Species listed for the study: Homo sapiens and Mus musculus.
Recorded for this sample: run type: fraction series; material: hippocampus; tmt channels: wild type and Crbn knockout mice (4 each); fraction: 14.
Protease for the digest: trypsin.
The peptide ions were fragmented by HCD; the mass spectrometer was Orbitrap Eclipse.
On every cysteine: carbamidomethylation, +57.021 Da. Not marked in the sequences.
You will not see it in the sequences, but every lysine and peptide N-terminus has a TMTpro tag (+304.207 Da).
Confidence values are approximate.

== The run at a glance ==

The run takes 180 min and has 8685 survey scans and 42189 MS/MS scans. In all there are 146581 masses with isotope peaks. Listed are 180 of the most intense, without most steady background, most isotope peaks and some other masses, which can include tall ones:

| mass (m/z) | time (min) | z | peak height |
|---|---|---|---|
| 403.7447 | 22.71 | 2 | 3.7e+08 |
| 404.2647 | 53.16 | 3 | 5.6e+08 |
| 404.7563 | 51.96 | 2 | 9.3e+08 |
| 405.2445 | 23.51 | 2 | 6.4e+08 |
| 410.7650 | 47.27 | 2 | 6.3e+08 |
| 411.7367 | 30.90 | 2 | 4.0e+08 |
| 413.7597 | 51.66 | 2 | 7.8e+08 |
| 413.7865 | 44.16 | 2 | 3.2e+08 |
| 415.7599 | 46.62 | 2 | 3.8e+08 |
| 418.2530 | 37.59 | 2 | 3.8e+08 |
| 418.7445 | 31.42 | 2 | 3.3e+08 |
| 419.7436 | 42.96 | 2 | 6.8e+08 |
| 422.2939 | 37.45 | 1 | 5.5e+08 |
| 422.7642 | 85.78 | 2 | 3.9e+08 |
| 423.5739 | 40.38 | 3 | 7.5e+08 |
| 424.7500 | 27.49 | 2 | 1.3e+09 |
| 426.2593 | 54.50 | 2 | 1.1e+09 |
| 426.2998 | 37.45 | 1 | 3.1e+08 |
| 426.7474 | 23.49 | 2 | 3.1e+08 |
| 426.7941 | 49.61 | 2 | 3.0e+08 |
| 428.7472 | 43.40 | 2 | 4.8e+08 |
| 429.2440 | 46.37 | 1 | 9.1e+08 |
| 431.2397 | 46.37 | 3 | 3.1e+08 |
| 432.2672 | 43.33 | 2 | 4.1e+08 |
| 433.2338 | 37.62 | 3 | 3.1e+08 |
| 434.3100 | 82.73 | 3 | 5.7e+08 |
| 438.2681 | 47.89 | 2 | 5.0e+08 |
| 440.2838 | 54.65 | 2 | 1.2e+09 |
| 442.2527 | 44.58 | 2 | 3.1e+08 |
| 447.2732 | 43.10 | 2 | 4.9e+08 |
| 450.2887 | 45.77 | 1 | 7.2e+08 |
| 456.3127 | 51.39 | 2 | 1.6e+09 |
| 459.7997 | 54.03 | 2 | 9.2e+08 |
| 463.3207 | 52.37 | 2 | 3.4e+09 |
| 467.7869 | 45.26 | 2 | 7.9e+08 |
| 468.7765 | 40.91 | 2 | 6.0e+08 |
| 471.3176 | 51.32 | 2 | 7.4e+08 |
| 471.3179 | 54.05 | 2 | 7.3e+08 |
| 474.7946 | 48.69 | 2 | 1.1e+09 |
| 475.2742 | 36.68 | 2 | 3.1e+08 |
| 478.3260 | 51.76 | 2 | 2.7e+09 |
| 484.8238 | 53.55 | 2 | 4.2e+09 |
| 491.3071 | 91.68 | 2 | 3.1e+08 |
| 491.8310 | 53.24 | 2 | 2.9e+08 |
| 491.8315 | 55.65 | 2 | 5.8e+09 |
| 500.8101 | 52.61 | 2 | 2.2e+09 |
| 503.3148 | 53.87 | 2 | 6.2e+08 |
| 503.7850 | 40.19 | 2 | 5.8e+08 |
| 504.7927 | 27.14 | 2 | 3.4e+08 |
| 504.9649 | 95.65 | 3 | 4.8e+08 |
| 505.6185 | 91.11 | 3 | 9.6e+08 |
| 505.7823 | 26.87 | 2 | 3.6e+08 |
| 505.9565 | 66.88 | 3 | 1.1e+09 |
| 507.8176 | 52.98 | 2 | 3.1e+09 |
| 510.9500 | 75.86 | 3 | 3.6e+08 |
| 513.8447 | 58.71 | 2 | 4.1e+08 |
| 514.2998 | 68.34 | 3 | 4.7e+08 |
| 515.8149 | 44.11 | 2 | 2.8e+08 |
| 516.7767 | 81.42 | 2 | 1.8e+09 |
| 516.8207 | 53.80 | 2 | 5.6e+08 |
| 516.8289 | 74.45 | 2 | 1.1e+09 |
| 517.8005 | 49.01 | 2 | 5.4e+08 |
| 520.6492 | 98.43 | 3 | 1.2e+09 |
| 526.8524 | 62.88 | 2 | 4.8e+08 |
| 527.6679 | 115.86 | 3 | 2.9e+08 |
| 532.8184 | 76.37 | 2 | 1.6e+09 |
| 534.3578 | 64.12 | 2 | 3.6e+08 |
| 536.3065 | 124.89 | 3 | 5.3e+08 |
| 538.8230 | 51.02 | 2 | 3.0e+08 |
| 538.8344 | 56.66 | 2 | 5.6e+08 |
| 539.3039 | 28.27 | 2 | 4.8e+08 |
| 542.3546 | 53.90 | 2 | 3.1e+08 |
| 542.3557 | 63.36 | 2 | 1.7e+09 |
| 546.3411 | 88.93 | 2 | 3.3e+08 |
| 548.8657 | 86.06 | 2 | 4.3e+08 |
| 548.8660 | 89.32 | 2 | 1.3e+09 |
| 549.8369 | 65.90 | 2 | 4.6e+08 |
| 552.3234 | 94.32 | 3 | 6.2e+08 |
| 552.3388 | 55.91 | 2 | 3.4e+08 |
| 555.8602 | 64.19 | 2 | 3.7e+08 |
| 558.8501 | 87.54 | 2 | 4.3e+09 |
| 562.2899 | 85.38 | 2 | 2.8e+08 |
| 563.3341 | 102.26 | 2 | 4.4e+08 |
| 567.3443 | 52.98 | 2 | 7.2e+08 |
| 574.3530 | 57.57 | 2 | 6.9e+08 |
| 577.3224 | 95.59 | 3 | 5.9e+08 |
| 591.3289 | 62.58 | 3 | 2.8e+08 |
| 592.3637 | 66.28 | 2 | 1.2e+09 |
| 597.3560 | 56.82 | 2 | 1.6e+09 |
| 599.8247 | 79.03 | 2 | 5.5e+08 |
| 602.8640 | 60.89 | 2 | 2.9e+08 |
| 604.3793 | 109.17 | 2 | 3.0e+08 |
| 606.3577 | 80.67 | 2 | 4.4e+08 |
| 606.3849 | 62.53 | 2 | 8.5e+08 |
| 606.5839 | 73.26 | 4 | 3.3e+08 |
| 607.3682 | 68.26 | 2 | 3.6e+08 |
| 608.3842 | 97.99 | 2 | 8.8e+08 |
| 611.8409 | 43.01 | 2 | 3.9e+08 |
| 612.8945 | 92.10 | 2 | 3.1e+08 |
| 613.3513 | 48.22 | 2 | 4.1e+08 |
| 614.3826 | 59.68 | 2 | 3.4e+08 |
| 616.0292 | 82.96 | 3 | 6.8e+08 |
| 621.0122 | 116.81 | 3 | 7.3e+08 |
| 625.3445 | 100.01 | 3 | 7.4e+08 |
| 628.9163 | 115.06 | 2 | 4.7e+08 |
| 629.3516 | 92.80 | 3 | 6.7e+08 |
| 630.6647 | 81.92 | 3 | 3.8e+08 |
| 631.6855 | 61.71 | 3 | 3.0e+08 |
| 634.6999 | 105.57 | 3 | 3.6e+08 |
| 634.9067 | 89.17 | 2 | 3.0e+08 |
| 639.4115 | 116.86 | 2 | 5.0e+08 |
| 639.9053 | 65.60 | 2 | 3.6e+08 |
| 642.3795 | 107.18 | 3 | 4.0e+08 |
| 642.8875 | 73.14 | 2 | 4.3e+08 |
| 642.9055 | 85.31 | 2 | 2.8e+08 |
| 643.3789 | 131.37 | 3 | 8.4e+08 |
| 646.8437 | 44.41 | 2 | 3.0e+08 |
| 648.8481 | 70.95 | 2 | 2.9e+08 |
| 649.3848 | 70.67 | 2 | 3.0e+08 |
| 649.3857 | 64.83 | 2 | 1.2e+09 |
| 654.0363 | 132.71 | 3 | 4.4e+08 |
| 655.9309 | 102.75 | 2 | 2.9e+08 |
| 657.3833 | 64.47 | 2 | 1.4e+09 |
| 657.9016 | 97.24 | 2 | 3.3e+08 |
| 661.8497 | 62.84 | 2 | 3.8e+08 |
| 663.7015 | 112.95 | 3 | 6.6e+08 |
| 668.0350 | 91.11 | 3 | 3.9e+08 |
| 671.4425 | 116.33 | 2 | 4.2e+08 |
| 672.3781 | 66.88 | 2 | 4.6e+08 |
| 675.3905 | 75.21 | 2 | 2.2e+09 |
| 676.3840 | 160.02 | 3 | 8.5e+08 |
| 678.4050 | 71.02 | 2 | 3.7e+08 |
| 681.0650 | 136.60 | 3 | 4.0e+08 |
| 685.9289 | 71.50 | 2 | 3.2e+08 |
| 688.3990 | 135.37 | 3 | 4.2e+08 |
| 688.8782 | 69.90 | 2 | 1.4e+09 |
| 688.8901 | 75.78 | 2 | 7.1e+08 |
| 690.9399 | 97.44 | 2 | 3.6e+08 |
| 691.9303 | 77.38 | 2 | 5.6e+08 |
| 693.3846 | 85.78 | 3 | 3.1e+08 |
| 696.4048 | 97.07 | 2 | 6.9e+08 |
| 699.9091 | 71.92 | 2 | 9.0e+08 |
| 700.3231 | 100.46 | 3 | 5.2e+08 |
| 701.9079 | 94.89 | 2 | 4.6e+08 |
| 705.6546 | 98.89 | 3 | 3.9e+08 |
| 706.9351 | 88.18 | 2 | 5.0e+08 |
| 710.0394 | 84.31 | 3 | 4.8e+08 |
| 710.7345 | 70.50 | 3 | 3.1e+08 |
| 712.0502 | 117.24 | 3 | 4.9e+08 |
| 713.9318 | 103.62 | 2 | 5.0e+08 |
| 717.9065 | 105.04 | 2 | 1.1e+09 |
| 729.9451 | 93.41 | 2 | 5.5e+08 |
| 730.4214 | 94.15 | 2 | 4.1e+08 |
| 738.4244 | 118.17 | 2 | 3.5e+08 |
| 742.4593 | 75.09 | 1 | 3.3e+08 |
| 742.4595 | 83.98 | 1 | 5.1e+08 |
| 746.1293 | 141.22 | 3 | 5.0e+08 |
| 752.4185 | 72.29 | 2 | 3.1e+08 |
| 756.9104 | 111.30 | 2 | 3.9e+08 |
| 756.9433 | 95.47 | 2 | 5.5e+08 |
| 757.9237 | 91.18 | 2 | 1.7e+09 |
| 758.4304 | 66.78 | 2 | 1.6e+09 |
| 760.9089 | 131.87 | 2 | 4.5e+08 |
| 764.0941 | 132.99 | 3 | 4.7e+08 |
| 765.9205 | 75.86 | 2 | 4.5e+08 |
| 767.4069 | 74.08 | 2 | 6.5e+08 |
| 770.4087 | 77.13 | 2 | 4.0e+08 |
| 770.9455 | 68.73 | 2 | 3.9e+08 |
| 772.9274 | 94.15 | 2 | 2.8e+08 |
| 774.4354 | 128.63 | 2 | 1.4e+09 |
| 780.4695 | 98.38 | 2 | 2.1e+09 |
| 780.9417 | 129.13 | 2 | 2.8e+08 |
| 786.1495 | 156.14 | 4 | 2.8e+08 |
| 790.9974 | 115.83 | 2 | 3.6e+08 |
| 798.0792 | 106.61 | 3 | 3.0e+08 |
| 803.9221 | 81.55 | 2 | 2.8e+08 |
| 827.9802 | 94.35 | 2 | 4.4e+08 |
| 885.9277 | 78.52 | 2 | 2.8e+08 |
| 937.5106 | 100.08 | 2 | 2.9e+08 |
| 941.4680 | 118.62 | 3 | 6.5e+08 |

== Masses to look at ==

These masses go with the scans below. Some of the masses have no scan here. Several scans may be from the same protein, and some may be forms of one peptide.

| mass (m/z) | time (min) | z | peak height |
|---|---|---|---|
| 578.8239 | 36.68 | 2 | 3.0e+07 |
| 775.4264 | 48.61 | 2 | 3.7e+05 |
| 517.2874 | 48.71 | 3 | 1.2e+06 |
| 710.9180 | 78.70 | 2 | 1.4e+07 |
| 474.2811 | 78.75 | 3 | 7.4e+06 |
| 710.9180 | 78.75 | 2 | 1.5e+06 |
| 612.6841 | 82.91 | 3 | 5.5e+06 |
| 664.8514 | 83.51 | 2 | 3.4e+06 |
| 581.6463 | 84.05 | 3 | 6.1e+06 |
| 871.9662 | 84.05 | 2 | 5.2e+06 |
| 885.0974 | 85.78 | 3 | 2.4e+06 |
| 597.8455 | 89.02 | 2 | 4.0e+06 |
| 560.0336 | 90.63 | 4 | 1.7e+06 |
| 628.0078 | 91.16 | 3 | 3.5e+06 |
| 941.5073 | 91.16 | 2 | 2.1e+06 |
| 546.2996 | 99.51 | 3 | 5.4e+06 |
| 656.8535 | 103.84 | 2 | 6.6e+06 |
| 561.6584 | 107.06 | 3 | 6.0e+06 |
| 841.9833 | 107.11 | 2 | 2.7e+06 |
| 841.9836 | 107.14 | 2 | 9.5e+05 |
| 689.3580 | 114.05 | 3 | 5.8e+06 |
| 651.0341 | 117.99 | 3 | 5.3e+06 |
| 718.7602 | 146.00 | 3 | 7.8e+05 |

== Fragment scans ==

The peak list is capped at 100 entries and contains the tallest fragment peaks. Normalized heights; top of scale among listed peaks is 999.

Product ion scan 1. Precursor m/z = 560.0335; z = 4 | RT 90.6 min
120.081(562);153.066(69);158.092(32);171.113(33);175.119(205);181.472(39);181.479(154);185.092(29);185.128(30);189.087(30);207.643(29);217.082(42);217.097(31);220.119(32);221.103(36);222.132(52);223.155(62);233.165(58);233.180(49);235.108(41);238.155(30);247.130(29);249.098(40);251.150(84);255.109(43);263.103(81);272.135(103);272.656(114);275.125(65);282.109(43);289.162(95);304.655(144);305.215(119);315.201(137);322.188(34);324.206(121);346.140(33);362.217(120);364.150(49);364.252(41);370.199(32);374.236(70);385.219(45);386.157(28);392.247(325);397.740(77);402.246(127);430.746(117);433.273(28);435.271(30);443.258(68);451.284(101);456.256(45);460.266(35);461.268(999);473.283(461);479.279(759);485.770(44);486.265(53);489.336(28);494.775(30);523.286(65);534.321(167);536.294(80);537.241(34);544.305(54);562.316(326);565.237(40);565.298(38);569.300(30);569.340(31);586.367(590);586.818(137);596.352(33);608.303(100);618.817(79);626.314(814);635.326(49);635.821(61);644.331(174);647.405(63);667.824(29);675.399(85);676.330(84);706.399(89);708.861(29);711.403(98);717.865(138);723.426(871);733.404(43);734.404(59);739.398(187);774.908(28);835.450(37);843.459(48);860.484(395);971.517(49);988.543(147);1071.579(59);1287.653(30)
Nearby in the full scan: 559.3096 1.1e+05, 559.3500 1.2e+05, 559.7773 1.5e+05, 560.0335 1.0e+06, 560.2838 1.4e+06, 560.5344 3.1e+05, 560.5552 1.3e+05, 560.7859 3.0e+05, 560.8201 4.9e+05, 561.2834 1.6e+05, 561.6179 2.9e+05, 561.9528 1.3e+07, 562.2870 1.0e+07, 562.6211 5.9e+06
Labelled peaks:
ion	m/z
b2-H2O	461.268
y6	723.426
b3	626.314
b2	479.279
y5	586.367
Imm-F	120.081
y4	473.283
y7	860.484
b3-CH4SO	562.316
b1	392.247
y1	175.119
b4	739.398
y11-CH4SO^2	644.331
y8	988.543
y10-CH4SO^2	586.818
y3	402.246
y6^2	362.217
cleaved tag	305.215
y7^2	430.746
y2-NH3	272.135
a2	451.284
b3-H2O	608.303
a4	711.403
y2	289.162
y6-NH3	706.399
b4-CH4SO	675.399
y11^2	676.330
int HL	251.150
int FD	263.103
y10^2	618.817
int HH	275.125
int HL-CO	223.155
y9-CH4SO	1071.579
y8-NH3^2	486.265
int FDT	364.150
y8-NH3	971.517
y7-NH3	843.459
y4-NH3	456.256
y3-NH3	385.219
int DT	217.082
int FD-CO	235.108
a1	364.252
int HLA	322.188
int FDT-H2O	346.140
y1-NH3	158.092
y5-NH3	569.340
y11-CH4SO	1287.653
int HLAL	435.271
y8^2	494.775
int LA	185.128
int DT-CO	189.087
y11-NH3^2	667.824
int HH-CO	247.130
Interpretation: SSM[+15.9949]LFDTM[+15.9949]QHHLALNR
Reliability: almost certain, 99%
Other contenders: -
From: Microtubule-associated protein 1B (Map1b, P14873)

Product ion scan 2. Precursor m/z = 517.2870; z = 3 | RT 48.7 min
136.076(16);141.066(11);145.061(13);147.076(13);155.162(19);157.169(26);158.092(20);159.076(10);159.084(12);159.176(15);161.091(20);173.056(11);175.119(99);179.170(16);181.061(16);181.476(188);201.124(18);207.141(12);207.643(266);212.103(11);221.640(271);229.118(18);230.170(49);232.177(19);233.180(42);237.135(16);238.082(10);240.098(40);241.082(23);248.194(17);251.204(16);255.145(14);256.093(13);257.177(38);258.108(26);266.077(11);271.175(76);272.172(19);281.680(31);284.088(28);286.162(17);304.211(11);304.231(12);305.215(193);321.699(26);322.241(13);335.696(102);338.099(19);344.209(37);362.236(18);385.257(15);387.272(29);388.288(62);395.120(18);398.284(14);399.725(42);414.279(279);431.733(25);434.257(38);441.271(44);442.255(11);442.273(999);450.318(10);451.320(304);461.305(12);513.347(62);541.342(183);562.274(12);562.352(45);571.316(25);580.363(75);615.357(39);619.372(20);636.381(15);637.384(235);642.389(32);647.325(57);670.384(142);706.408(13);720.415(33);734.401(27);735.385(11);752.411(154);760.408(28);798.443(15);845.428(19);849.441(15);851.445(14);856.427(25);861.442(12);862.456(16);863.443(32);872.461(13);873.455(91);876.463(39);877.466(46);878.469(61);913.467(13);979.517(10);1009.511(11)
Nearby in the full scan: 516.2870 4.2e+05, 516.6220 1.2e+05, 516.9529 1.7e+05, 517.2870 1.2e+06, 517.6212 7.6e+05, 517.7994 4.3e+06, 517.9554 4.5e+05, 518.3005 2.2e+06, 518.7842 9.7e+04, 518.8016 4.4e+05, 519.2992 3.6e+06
Labelled peaks:
ion	m/z
b1	442.273
y1	451.320
a1	414.279
b1^2	221.640
y3	637.384
cleaved tag	305.215
b2	541.342
y4	752.411
b3	670.384
b3^2	335.696
b2^2	271.175
y2	580.363
a2	513.347
y2-H2O	562.352
b4^2	399.725
int EQ-H2O	240.098
a3	642.389
y5-NH3	863.443
y2-H2O^2	281.680
y4-H2O	734.401
int EQ	258.108
y5-H2O^2	431.733
y3-H2O	619.372
int VE-CO	201.124
int VE	229.118
y5-H2O	862.456
b4	798.443
b5	913.467
int N[+0.9840]G-CO	145.061
y6	1009.511
y4-NH3	735.385
int N[+0.9840]G	173.056
Interpretation: HVEQN[+0.9840]GEK
Reliability: almost certain, 99%
Other contenders: -
From: Sorting nexin-27 (Snx27, Q3UHD6)

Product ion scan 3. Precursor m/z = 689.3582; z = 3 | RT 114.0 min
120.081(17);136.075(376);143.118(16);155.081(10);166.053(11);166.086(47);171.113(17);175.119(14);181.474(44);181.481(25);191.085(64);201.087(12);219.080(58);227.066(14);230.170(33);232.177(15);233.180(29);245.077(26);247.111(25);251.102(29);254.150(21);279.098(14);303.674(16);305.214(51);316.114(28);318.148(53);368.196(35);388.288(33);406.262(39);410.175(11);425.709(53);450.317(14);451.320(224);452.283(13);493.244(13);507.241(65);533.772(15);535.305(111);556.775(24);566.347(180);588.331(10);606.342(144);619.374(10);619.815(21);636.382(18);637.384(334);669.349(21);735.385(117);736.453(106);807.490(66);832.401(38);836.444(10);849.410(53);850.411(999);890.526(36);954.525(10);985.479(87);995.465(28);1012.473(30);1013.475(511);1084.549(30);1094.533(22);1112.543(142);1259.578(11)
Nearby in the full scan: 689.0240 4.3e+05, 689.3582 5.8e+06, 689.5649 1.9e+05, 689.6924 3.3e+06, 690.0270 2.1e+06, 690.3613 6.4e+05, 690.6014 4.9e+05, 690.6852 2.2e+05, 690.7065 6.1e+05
Labelled peaks:
ion	m/z
b5	850.411
b6	1013.475
Imm-Y	136.075
y3	637.384
y1	451.320
y2	566.347
b3	606.342
b7	1112.543
b4	735.385
b2	535.305
y4	736.453
a6	985.479
y5	807.490
int M[+15.9949]A-CO	191.085
int M[+15.9949]A	219.080
int VM[+15.9949]A	318.148
cleaved tag	305.214
b1	406.262
b5-H2O	832.401
y6-CH4SO	890.526
a7	1084.549
int DY-CO	251.102
int AED	316.114
b6-H2O	995.465
int ED	245.077
int VM[+15.9949]	247.111
b7-H2O	1094.533
int AV	171.113
int AV-CO	143.118
int ED-H2O	227.066
int DY	279.098
int EA	201.087
int YVM[+15.9949]	410.175
b8	1259.578
y3-H2O	619.374
b3-H2O	588.331
y6	954.525
Interpretation: TEAEDYVM[+15.9949]AVADK
Reliability: almost certain, 99%
Other contenders: -
From: Microtubule-associated protein 1B (Map1b, P14873)

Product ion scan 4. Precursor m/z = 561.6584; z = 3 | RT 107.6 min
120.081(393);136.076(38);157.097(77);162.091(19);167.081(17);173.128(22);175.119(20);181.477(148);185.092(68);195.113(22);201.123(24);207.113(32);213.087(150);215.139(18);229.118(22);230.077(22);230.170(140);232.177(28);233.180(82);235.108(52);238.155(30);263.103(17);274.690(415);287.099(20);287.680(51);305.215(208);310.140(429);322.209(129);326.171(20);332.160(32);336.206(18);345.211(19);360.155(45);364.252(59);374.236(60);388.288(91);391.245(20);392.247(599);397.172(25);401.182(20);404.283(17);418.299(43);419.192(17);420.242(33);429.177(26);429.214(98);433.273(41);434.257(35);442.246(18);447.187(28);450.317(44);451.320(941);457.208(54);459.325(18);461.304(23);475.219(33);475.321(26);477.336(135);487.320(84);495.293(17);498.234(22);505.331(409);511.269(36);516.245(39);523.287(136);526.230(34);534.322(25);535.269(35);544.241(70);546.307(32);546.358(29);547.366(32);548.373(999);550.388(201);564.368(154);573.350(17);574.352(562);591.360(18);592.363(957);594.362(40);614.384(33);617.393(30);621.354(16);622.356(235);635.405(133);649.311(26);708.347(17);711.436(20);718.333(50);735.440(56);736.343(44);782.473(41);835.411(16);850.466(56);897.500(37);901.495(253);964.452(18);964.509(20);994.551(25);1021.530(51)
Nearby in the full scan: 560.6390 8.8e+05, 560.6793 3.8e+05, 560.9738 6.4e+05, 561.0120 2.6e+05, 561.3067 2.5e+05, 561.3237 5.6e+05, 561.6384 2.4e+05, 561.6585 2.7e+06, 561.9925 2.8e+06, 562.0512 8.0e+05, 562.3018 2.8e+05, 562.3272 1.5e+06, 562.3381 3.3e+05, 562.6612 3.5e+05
Labelled peaks:
ion	m/z
y2	548.373
b3	592.363
y1	451.320
b1	392.247
b3-H2O	574.352
int PPD	310.140
y2^2	274.690
b2	505.331
Imm-F	120.081
b6	901.495
cleaved tag	305.215
a3	564.368
int PD	213.087
a2	477.336
y3	635.405
b2-H2O	487.320
int SP-CO	157.097
int PPDFS	544.241
int SP	185.092
a1	364.252
int PPDF	457.208
int FS	235.108
int PDF	360.155
y4	782.473
y5	897.500
int FSP	332.160
y7^2	546.307
int FS-CO	207.113
y3-H2O	617.393
int PDFS	447.187
int SPPD	397.172
y6	994.551
int IS	201.123
int IS-CO	173.128
int PP	195.113
int SP-H2O	167.081
int DF	263.103
Interpretation: SISPPDFSPK
Reliability: almost certain, 99%
Other contenders: -
From: Microtubule-associated protein 1B (Map1b, P14873)

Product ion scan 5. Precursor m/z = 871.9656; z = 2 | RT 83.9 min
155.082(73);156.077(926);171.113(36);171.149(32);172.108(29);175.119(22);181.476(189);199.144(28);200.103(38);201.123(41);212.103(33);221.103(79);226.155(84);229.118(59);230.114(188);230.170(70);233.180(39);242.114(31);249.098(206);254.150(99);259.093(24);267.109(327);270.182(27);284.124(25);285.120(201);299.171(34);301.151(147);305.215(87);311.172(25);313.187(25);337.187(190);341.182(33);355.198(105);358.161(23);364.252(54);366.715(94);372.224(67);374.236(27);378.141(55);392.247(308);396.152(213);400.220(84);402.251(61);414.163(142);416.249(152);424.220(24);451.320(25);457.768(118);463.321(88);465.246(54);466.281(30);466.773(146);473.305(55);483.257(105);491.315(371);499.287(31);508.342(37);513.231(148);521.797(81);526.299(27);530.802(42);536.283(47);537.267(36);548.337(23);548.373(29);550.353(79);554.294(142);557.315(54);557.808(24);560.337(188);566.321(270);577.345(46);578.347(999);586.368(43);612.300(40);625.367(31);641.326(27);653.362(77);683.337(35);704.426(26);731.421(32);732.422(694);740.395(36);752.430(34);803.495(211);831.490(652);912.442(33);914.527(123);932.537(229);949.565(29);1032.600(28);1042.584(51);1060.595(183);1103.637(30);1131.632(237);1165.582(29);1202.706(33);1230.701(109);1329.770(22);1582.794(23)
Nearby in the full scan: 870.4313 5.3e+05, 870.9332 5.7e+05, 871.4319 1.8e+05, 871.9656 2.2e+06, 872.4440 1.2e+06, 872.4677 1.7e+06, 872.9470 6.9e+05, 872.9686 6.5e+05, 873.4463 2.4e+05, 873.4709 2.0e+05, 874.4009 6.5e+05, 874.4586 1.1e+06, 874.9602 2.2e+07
Labelled peaks:
ion	m/z
b3	578.347
y1	156.077
b5	732.422
b6	831.490
b2	491.315
y2-H2O	267.109
b1	392.247
b9	1131.632
b7	932.537
y3-H2O	396.152
a6	803.495
y2	285.120
b3-H2O	560.337
int TQ	230.114
b8	1060.595
y4	513.231
int TQA	301.151
y3	414.163
int PGVTQA	554.294
b7-H2O	914.527
b10	1230.701
int PGVTQ	483.257
int PGVT	355.198
int PGV	254.150
a2	463.321
cleaved tag	305.215
int VTQA	400.220
a3	550.353
int PG	155.082
int VE	229.118
b2-H2O	473.305
a1	364.252
b8-H2O	1042.584
int VT	201.123
y5	612.300
int QA	200.103
int AV	171.113
y6	683.337
int QAV	299.171
int TQ-H2O	212.103
a10	1202.706
int VSPG	341.182
y8	912.442
int VV-CO	171.149
int SPG	242.114
a9	1103.637
int QA-CO	172.108
y11	1165.582
int VV	199.144
a8	1032.600
int AVV	270.182
a5	704.426
int EE	259.093
int VEE	358.161
b11	1329.770
Interpretation: SVSPGVTQAVVEEH
Reliability: almost certain, 99%
Other contenders: -
From: Microtubule-associated protein 1B (Map1b, P14873)

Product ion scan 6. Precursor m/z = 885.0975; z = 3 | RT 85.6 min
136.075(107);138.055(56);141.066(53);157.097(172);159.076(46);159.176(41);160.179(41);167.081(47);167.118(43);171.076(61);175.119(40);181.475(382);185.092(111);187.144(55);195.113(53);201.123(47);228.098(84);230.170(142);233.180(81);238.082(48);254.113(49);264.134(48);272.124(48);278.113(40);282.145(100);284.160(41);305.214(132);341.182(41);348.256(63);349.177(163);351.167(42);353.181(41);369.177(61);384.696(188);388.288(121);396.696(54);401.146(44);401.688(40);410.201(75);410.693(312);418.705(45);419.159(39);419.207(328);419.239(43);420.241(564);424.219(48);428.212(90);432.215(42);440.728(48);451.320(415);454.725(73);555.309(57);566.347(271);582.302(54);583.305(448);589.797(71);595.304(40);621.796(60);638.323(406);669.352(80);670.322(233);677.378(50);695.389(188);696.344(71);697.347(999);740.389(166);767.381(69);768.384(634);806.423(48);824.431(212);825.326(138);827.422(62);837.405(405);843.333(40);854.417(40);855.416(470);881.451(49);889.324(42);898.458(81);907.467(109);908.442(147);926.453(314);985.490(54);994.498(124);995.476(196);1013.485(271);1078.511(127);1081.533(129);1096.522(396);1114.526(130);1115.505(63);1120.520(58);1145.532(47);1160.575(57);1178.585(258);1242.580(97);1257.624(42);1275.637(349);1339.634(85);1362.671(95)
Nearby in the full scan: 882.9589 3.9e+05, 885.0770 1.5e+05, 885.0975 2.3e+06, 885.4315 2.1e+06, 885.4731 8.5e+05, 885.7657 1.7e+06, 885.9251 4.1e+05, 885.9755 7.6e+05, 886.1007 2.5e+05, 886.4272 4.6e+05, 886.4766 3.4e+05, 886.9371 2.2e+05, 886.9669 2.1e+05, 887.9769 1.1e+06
Labelled peaks:
ion	m/z
b3	697.347
b4	768.384
b1	420.241
b5	855.416
b2	583.305
y1	451.320
y9-CH4SO^2	638.323
b5-H2O	837.405
b8-H2O	1096.522
y9-CH4SO	1275.637
b6	926.453
y2	566.347
b7	1013.485
y8-CH4SO	1178.585
y9^2	670.322
y4	824.431
b7-H2O	995.476
y3	695.389
int SP-CO	157.097
a4	740.389
b6-H2O	908.442
cleaved tag	305.214
b8	1114.526
y7-CH4SO	1081.533
y6-CH4SO	994.498
int SP	185.092
y5-CH4SO	907.467
Imm-Y	136.075
int SPP	282.145
y8	1242.580
y10-CH4SO	1362.671
y9	1339.634
a6	898.458
a3	669.352
y8-CH4SO^2	589.797
a5	827.422
int SPPS	369.177
y8^2	621.796
a2	555.309
a7	985.490
int PP	195.113
int AS-H2O	141.066
y3-H2O	677.378
int PSS-H2O	254.113
int PSS	272.124
y4-H2O	806.423
int SPP-H2O	264.134
y7	1145.532
int IS	201.123
int SP-H2O	167.081
int AS	159.076
int PP-CO	167.118
int YN	278.113
int PSSM[+15.9949]	419.159
Interpretation: DYNASASTISPPSSM[+15.9949]EEDK
Reliability: almost certain, 99%
Other contenders: -
From: Microtubule-associated protein 1B (Map1b, P14873)

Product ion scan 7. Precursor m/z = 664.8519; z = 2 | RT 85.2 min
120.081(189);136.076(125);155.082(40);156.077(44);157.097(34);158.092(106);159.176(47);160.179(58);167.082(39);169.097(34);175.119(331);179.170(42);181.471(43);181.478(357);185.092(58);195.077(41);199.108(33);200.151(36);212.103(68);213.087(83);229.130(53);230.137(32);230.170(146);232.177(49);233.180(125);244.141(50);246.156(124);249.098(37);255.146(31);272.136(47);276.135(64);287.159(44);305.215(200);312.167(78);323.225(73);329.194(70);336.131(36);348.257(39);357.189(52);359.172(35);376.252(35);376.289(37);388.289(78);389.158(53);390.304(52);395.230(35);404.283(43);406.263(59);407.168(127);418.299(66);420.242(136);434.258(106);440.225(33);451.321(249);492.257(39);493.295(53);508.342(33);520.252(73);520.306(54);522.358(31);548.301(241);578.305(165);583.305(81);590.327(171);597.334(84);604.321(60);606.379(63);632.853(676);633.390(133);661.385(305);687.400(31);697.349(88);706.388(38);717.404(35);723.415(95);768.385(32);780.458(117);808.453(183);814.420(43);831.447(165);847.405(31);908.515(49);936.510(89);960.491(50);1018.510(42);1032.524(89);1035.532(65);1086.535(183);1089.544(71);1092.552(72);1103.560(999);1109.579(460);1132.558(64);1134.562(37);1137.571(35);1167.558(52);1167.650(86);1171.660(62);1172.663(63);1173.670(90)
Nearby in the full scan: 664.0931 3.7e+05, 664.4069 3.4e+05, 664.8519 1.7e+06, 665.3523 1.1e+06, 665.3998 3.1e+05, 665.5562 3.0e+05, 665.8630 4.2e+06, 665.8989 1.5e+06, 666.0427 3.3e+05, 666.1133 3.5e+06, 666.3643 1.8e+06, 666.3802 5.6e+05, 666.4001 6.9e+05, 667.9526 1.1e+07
Labelled peaks:
ion	m/z
precursor-CH4SO^2	632.853
y1	175.119
b3	661.385
b2	548.301
cleaved tag	305.215
Imm-F	120.081
b4	808.453
y7-CH4SO	831.447
a3	633.390
y2	246.156
a4	780.458
y1-NH3	158.092
b1	434.258
b5	936.510
y3-CH4SO	329.194
y5-CH4SO	604.321
a1	406.263
a2	520.306
y2-NH3	229.130
a5	908.515
y6-CH4SO	717.404
Interpretation: ENIFQM[+15.9949]AR
Reliability: almost certain, 99%
Other contenders: -
From: Sorting nexin-27 (Snx27, Q3UHD6)

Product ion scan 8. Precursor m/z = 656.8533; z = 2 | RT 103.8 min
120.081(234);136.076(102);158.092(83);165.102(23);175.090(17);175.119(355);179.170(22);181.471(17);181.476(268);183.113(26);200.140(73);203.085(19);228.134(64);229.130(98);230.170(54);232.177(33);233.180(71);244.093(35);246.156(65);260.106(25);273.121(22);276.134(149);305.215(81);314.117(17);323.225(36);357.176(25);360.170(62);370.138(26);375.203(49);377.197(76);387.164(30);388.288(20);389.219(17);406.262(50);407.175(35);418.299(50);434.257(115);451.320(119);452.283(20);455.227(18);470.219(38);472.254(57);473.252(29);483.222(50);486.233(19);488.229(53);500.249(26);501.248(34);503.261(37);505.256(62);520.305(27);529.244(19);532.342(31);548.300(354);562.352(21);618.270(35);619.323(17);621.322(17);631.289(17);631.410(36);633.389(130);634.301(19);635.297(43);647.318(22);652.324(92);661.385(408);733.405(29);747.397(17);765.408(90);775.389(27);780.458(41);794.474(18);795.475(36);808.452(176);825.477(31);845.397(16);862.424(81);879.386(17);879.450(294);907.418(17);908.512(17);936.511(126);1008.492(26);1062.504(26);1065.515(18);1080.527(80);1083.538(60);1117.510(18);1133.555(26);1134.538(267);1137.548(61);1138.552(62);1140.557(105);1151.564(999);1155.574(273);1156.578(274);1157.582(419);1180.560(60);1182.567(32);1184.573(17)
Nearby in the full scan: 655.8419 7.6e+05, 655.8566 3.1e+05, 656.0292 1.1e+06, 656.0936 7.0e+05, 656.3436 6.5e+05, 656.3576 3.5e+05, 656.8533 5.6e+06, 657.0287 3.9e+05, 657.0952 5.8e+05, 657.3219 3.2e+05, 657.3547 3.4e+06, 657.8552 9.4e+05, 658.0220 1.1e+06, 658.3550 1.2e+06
Relative to scan 7, the neutral mass is about 16.00 Da lighter. Recurring here: scan 7's b1, b2, b3, b4, b5, y1 and y2.
Labelled peaks:
ion	m/z
b3	661.385
y1	175.119
b2	548.300
y7	879.450
Imm-F	120.081
b4	808.452
a3	633.389
b5	936.511
b1	434.257
y2-NH3	229.130
y5	652.324
y6	765.408
y1-NH3	158.092
cleaved tag	305.215
y7-NH3	862.424
y3	377.197
y2	246.156
y3-NH3	360.170
y4	505.256
y4-NH3	488.229
a1	406.262
int NIF	375.203
y5-NH3	635.297
a4	780.458
int NIFQ	503.261
int FQM	407.175
a2	520.305
int IFQ	389.219
a5	908.512
Interpretation: ENIFQMAR
Reliability: almost certain, 99%
Other contenders: -
From: Sorting nexin-27 (Snx27, Q3UHD6)

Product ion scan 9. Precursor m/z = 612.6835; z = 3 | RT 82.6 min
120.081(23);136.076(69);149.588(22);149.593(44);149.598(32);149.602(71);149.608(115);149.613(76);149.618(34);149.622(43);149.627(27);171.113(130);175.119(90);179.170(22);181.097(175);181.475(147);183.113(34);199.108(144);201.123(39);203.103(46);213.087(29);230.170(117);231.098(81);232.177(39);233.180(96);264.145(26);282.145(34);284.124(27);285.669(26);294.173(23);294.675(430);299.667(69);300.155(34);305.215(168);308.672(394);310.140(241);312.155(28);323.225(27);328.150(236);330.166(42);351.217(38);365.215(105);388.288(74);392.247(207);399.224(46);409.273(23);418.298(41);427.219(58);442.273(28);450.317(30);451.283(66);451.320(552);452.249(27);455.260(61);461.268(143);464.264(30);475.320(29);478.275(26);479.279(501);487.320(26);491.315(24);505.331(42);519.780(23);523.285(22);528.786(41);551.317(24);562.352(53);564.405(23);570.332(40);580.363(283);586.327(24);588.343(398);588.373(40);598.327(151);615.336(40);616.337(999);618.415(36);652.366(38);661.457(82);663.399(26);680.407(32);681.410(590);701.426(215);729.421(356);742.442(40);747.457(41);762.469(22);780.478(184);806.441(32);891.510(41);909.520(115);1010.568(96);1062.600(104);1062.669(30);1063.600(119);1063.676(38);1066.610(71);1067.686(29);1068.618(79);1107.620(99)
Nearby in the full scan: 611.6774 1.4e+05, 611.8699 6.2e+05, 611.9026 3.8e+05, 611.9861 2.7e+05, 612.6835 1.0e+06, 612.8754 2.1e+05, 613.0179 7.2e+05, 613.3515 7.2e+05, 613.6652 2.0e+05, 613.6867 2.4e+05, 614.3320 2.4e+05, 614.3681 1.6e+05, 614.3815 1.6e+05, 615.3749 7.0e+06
Labelled peaks:
ion	m/z
b3	616.337
y3	681.410
y1	451.320
b2	479.279
a3	588.343
b3^2	308.672
b4	729.421
y2	580.363
int PTE-H2O	310.140
int PTE	328.150
a4	701.426
b1	392.247
y4	780.478
int PT-H2O	181.097
cleaved tag	305.215
b3-H2O	598.327
int PT	199.108
b2-H2O	461.268
int PT-CO	171.113
y5	909.520
b4^2	365.215
y7	1107.620
y6	1010.568
int TE	231.098
b3-H2O^2	299.667
a2	451.283
y5^2	455.260
int PTEV	427.219
y2-H2O	562.352
int TE-CO	203.103
int TEV	330.166
b7^2	528.786
y5-H2O	891.510
int VT	201.123
int VT-H2O	183.113
b6^2	464.264
int TE-H2O	213.087
int TEV-H2O	312.155
y3-H2O	663.399
b7-H2O^2	519.780
y4-H2O	762.469
Interpretation: SSHLPTEVTEK
Reliability: almost certain, 99%
Other contenders: -
From: Microtubule-associated protein 1B (Map1b, P14873)

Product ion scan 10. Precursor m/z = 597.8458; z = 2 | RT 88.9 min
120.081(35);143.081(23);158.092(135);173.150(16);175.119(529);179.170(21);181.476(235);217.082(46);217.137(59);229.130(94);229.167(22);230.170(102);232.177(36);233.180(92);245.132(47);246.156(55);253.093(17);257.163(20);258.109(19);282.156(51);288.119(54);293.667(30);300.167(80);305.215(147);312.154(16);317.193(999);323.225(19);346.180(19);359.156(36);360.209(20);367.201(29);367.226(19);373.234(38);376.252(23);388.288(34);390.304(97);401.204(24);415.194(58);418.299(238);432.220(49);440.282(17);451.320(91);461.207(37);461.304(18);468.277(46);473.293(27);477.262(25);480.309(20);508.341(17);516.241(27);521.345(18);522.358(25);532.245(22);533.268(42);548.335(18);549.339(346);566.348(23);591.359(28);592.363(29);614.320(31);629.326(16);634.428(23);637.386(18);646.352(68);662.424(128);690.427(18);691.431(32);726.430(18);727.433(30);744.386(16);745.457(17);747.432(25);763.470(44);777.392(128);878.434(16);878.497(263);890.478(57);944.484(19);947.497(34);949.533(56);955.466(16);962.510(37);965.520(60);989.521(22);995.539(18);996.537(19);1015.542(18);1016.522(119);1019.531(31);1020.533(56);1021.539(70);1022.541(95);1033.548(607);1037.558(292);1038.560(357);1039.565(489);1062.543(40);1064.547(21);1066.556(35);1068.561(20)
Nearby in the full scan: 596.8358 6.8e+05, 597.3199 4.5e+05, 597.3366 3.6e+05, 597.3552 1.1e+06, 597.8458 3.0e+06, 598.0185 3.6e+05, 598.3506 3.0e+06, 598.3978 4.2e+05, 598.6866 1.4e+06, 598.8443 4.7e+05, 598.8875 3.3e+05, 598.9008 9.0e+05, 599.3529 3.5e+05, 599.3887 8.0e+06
Labelled peaks:
ion	m/z
y3	317.193
y1	175.119
b2	549.339
b5	878.497
b1	418.299
cleaved tag	305.215
y1-NH3	158.092
y7	777.392
b3	662.424
a1	390.304
y2-NH3	229.130
y3-NH3	300.167
y6	646.352
int MI-CO	217.137
y4-NH3	415.194
b6	949.533
y2	246.156
int TDA	288.119
y4	432.220
int MI	245.132
int TD	217.082
b4	763.470
y5	533.268
int MITD	461.207
int TDAA	359.156
y5-NH3	516.241
int ITDA	401.204
int AA	143.081
a3	634.428
int DAA	258.109
int MIT	346.180
a2	521.345
b4-H2O	745.457
y6-NH3	629.326
Interpretation: LMITDAAR
Reliability: almost certain, 99%
Other contenders: -
From: Microtubule-associated protein 1B (Map1b, P14873)

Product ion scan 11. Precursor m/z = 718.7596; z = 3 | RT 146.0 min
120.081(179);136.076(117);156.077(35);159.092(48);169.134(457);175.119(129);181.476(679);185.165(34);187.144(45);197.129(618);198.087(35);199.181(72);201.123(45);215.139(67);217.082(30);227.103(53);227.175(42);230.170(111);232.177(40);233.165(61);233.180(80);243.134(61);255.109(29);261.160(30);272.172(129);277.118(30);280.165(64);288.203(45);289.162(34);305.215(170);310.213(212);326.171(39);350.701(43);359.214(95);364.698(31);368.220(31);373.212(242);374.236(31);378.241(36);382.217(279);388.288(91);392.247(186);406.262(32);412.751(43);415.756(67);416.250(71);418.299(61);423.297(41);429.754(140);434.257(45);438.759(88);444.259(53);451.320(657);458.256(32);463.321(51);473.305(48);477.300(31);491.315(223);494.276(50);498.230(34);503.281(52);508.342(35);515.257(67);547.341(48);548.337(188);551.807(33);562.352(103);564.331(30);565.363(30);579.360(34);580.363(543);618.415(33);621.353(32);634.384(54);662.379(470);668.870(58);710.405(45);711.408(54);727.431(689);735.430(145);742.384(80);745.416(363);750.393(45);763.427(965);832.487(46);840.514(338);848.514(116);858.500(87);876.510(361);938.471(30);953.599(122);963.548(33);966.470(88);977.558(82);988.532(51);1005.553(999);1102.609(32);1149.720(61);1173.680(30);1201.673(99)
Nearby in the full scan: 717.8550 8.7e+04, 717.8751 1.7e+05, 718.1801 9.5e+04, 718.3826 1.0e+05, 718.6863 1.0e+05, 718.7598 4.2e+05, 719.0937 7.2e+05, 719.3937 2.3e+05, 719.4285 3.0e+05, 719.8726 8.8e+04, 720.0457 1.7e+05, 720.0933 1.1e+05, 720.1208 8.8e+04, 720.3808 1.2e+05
Labelled peaks:
ion	m/z
b7	1005.553
b5	763.427
y3	727.431
y1	451.320
int PV	197.129
y2	580.363
b4	662.379
int PV-CO	169.134
b5-H2O	745.416
b6	876.510
y4	840.514
b2	491.315
int PVI	310.213
b3	548.337
b1	392.247
Imm-F	120.081
cleaved tag	305.215
a5	735.430
y5	953.599
a6	848.514
y2-H2O	562.352
b9	1201.673
b6-H2O	858.500
a7	977.558
int IL-CO	199.181
int TI	215.139
int IE	243.134
int LF-CO	233.165
y7	1149.720
a4	634.384
int EP	227.103
a2	463.321
b7-NH3	988.532
b2-H2O	473.305
y12^2	832.487
int TI-CO	187.144
y3-NH3	710.405
int IL	227.175
int PVIL	423.297
int EPV	326.171
b8	1102.609
y5^2	477.300
int FQ[+0.9840]	277.118
a9	1173.680
int LF	261.160
Interpretation: SVGNTIEPVILFQ[+0.9840]K
Reliability: almost certain, 99%
Other contenders: -
From: Microtubule-associated protein 1B (Map1b, P14873)

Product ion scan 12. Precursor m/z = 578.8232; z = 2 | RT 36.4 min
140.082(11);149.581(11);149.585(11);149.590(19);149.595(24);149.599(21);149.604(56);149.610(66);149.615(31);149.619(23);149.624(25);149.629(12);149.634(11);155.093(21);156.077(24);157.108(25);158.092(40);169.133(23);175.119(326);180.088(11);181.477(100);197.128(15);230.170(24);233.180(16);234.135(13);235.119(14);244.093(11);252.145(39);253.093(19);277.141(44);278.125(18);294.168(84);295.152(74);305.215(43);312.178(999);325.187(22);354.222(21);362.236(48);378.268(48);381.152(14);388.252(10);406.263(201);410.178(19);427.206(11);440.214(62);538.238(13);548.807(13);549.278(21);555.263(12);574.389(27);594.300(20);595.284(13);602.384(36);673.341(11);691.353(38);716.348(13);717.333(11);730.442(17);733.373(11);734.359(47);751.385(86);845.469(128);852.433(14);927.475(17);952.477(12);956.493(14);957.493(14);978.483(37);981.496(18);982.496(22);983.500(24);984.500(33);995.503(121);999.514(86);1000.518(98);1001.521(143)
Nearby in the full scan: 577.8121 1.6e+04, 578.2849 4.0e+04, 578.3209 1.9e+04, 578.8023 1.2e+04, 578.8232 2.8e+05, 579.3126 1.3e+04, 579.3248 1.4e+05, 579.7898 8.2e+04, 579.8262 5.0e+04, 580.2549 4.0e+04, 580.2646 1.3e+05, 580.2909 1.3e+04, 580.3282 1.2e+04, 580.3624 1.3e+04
Labelled peaks:
ion	m/z
y2	312.178
y1	175.119
b1	406.263
b5	845.469
y6	751.385
y2-H2O	294.168
y2-NH3	295.152
int PVQD	440.214
a1	378.268
y6-NH3	734.359
cleaved tag	305.215
y1-NH3	158.092
b3	602.384
a3	574.389
y1-H2O	157.108
int PV-CO	169.133
int PVQ	325.187
int DH	253.093
y3-NH3	410.178
b4	730.442
int PV	197.128
int QDH	381.152
y4-NH3	538.238
y4	555.263
y3	427.206
int QD	244.093
y6-H2O	733.373
Interpretation: TPVQDHR
Reliability: almost certain, 98%
Other contenders: -
From: Microtubule-associated protein 1B (Map1b, P14873)

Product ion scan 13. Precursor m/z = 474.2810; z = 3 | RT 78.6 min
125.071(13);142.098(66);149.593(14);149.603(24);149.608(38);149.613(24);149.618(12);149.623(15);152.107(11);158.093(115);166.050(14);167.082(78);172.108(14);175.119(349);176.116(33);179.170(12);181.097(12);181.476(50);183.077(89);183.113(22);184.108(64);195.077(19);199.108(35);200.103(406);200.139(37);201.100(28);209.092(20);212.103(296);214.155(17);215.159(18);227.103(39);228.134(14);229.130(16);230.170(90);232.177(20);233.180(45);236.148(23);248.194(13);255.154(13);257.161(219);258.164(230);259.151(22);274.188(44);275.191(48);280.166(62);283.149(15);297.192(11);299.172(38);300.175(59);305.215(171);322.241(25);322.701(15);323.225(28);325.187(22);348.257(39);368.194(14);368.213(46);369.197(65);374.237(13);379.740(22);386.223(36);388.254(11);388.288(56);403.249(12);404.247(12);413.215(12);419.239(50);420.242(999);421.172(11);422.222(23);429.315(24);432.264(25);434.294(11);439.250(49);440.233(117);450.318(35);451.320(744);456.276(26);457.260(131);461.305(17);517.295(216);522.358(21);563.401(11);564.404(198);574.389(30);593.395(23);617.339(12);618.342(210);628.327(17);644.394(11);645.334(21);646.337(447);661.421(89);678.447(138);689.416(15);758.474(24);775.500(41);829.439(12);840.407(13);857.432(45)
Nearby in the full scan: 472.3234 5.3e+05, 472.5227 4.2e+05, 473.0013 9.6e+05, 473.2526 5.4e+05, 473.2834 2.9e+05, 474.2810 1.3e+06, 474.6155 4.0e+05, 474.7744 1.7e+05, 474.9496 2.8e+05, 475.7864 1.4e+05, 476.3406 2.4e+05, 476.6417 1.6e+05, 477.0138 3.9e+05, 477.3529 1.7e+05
Labelled peaks:
ion	m/z
b1	420.242
y1	451.320
b3	646.337
int PN	212.103
b2	517.295
a3	618.342
y2	564.404
cleaved tag	305.215
y3	678.447
y3-NH3	661.421
int PN-CO	184.108
b5	857.432
y4	775.500
int PE	227.103
int NI-CO	200.139
int PE-CO	199.108
y4-NH3	758.474
int PNI	325.187
y4-NH3^2	379.740
int PE-H2O	209.092
b3-H2O	628.327
int NI	228.134
b5-NH3	840.407
a5	829.439
y4^2	388.254
y1-NH3	434.294
Interpretation: DPEPNIK
Reliability: almost certain, 99%
Other contenders: -
From: Microtubule-associated protein 1B (Map1b, P14873)

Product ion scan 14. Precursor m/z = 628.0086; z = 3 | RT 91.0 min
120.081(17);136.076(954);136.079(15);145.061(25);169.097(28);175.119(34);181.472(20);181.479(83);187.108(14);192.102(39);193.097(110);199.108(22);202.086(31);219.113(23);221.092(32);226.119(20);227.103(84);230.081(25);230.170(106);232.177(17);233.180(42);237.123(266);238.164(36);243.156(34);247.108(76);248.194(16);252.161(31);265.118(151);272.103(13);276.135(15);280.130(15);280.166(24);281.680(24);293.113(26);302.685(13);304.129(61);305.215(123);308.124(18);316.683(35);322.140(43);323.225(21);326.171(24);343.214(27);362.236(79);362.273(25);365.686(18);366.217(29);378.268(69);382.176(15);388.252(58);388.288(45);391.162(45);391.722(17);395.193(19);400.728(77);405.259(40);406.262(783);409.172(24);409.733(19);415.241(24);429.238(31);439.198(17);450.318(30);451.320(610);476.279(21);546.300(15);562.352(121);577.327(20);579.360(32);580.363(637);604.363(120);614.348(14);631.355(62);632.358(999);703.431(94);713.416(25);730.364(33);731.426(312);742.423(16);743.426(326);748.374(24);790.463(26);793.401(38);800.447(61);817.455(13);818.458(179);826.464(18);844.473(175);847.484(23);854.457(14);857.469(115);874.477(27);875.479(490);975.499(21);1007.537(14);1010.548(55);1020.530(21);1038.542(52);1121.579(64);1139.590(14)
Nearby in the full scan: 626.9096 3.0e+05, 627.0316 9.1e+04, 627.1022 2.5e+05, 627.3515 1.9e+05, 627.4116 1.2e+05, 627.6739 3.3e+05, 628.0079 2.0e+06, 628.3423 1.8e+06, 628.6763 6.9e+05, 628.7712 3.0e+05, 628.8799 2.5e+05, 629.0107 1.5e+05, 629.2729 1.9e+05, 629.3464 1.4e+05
Labelled peaks:
ion	m/z
b3	632.358
Imm-Y	136.076
b1	406.262
y2	580.363
y1	451.320
b6	875.479
y3	743.426
b4	731.426
int YT-CO	237.123
b5	818.458
y4	844.473
int YT	265.118
cleaved tag	305.215
y2-H2O	562.352
a3	604.363
b6-H2O	857.469
int GY-CO	193.097
a4	703.431
int PE	227.103
int YT-H2O	247.108
a1	378.268
b8-H2O	1121.579
b5-H2O	800.447
int GYT-H2O	304.129
a7	1010.548
b7	1038.542
int GYT	322.140
y10-NH3^2	730.364
int GY	221.092
int VS-H2O	169.097
int YE	293.113
a5	790.463
b4-H2O	713.416
int SG	145.061
int SGYT	409.172
int PEV	326.171
y2-H2O^2	281.680
a6	847.484
int PE-CO	199.108
b7-H2O	1020.530
y4-H2O	826.464
int SGY	308.124
b8	1139.590
y5	1007.537
int VS	187.108
b3-H2O	614.348
Interpretation: TPEVSGYTYEK
Reliability: almost certain, 99%
Other contenders: -
From: Microtubule-associated protein 1B (Map1b, P14873)

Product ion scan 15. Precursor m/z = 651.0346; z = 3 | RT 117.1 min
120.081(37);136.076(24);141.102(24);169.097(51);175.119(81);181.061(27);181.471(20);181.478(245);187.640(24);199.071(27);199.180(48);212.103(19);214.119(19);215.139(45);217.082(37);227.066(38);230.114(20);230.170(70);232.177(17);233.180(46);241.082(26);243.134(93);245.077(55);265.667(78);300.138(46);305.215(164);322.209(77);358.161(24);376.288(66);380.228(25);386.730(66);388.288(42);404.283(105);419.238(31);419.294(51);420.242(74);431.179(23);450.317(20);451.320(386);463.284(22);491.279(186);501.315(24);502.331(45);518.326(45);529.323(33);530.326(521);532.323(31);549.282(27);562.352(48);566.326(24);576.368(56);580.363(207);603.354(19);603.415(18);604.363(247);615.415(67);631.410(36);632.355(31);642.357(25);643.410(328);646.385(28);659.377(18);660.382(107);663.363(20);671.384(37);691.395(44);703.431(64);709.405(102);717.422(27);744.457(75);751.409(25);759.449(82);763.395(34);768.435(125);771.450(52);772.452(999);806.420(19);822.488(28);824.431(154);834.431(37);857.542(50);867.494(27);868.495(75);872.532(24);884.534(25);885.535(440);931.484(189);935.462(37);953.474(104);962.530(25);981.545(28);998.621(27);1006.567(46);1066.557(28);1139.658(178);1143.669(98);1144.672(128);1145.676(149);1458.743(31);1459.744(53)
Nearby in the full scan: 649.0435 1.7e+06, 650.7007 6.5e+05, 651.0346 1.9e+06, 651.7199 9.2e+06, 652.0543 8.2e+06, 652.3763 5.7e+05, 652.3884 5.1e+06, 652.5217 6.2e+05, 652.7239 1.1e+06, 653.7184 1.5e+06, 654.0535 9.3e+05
Labelled peaks:
ion	m/z
b4	772.452
b2	530.326
b5	885.535
y1	451.320
b3	643.410
y2	580.363
cleaved tag	305.215
y4	824.431
y5	953.474
y3	709.405
int LE	243.134
a4	744.457
a3	615.415
int ED	245.077
a5	857.542
y2-H2O	562.352
int LE-CO	215.139
a2	502.331
y3-H2O	691.395
int ED-H2O	227.066
y5-H2O	935.462
int ED-CO	217.082
y6	1066.557
b6	998.621
int IED	358.161
y4-H2O	806.420
Interpretation: PQLELIEDEEK
Reliability: almost certain, 99%
Other contenders: -
From: Microtubule-associated protein 1B (Map1b, P14873)

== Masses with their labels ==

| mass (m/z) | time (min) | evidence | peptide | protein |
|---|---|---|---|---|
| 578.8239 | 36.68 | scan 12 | TPVQDHR | Map1b |
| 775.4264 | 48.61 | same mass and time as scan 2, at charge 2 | HVEQN[+0.9840]GEK | Snx27 |
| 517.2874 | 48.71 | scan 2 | HVEQN[+0.9840]GEK | Snx27 |
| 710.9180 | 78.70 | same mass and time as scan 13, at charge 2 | DPEPNIK | Map1b |
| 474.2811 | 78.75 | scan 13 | DPEPNIK | Map1b |
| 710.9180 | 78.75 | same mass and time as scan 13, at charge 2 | DPEPNIK | Map1b |
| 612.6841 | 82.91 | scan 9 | SSHLPTEVTEK | Map1b |
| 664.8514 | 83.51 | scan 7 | ENIFQM[+15.9949]AR | Snx27 |
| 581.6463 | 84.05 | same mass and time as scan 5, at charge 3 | SVSPGVTQAVVEEH | Map1b |
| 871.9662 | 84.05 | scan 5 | SVSPGVTQAVVEEH | Map1b |
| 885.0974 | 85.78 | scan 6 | DYNASASTISPPSSM[+15.9949]EEDK | Map1b |
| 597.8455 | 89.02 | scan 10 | LMITDAAR | Map1b |
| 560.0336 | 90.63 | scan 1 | SSM[+15.9949]LFDTM[+15.9949]QHHLALNR | Map1b |
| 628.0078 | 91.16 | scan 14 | TPEVSGYTYEK | Map1b |
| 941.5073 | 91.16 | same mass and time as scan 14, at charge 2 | TPEVSGYTYEK | Map1b |
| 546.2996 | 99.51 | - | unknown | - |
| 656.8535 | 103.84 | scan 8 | ENIFQMAR | Snx27 |
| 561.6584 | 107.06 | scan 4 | SISPPDFSPK | Map1b |
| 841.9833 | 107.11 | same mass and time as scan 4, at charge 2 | SISPPDFSPK | Map1b |
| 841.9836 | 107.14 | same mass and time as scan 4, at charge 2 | SISPPDFSPK | Map1b |
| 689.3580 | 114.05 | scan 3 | TEAEDYVM[+15.9949]AVADK | Map1b |
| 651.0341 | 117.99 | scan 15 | PQLELIEDEEK | Map1b |
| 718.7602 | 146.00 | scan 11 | SVGNTIEPVILFQ[+0.9840]K | Map1b |

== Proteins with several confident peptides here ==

- Scans 1, 3, 4, 5, 6, 9, 10, 11, 12, 13, 14 and 15: 12 peptides of Microtubule-associated protein 1B (Map1b, P14873). These scans cover residues 126-133, 367-373, 401-414, 853-863, 1036-1048, 1195-1213, 1291-1304, 1340-1350, 1614-1623, 1629-1635, 1830-1845 and 1962-1972 of its 2464 residues.
- Scans 2, 7 and 8: 2 peptides of Sorting nexin-27 (Snx27, Q3UHD6). These scans cover residues 170-177 and 524-531 of its 539 residues.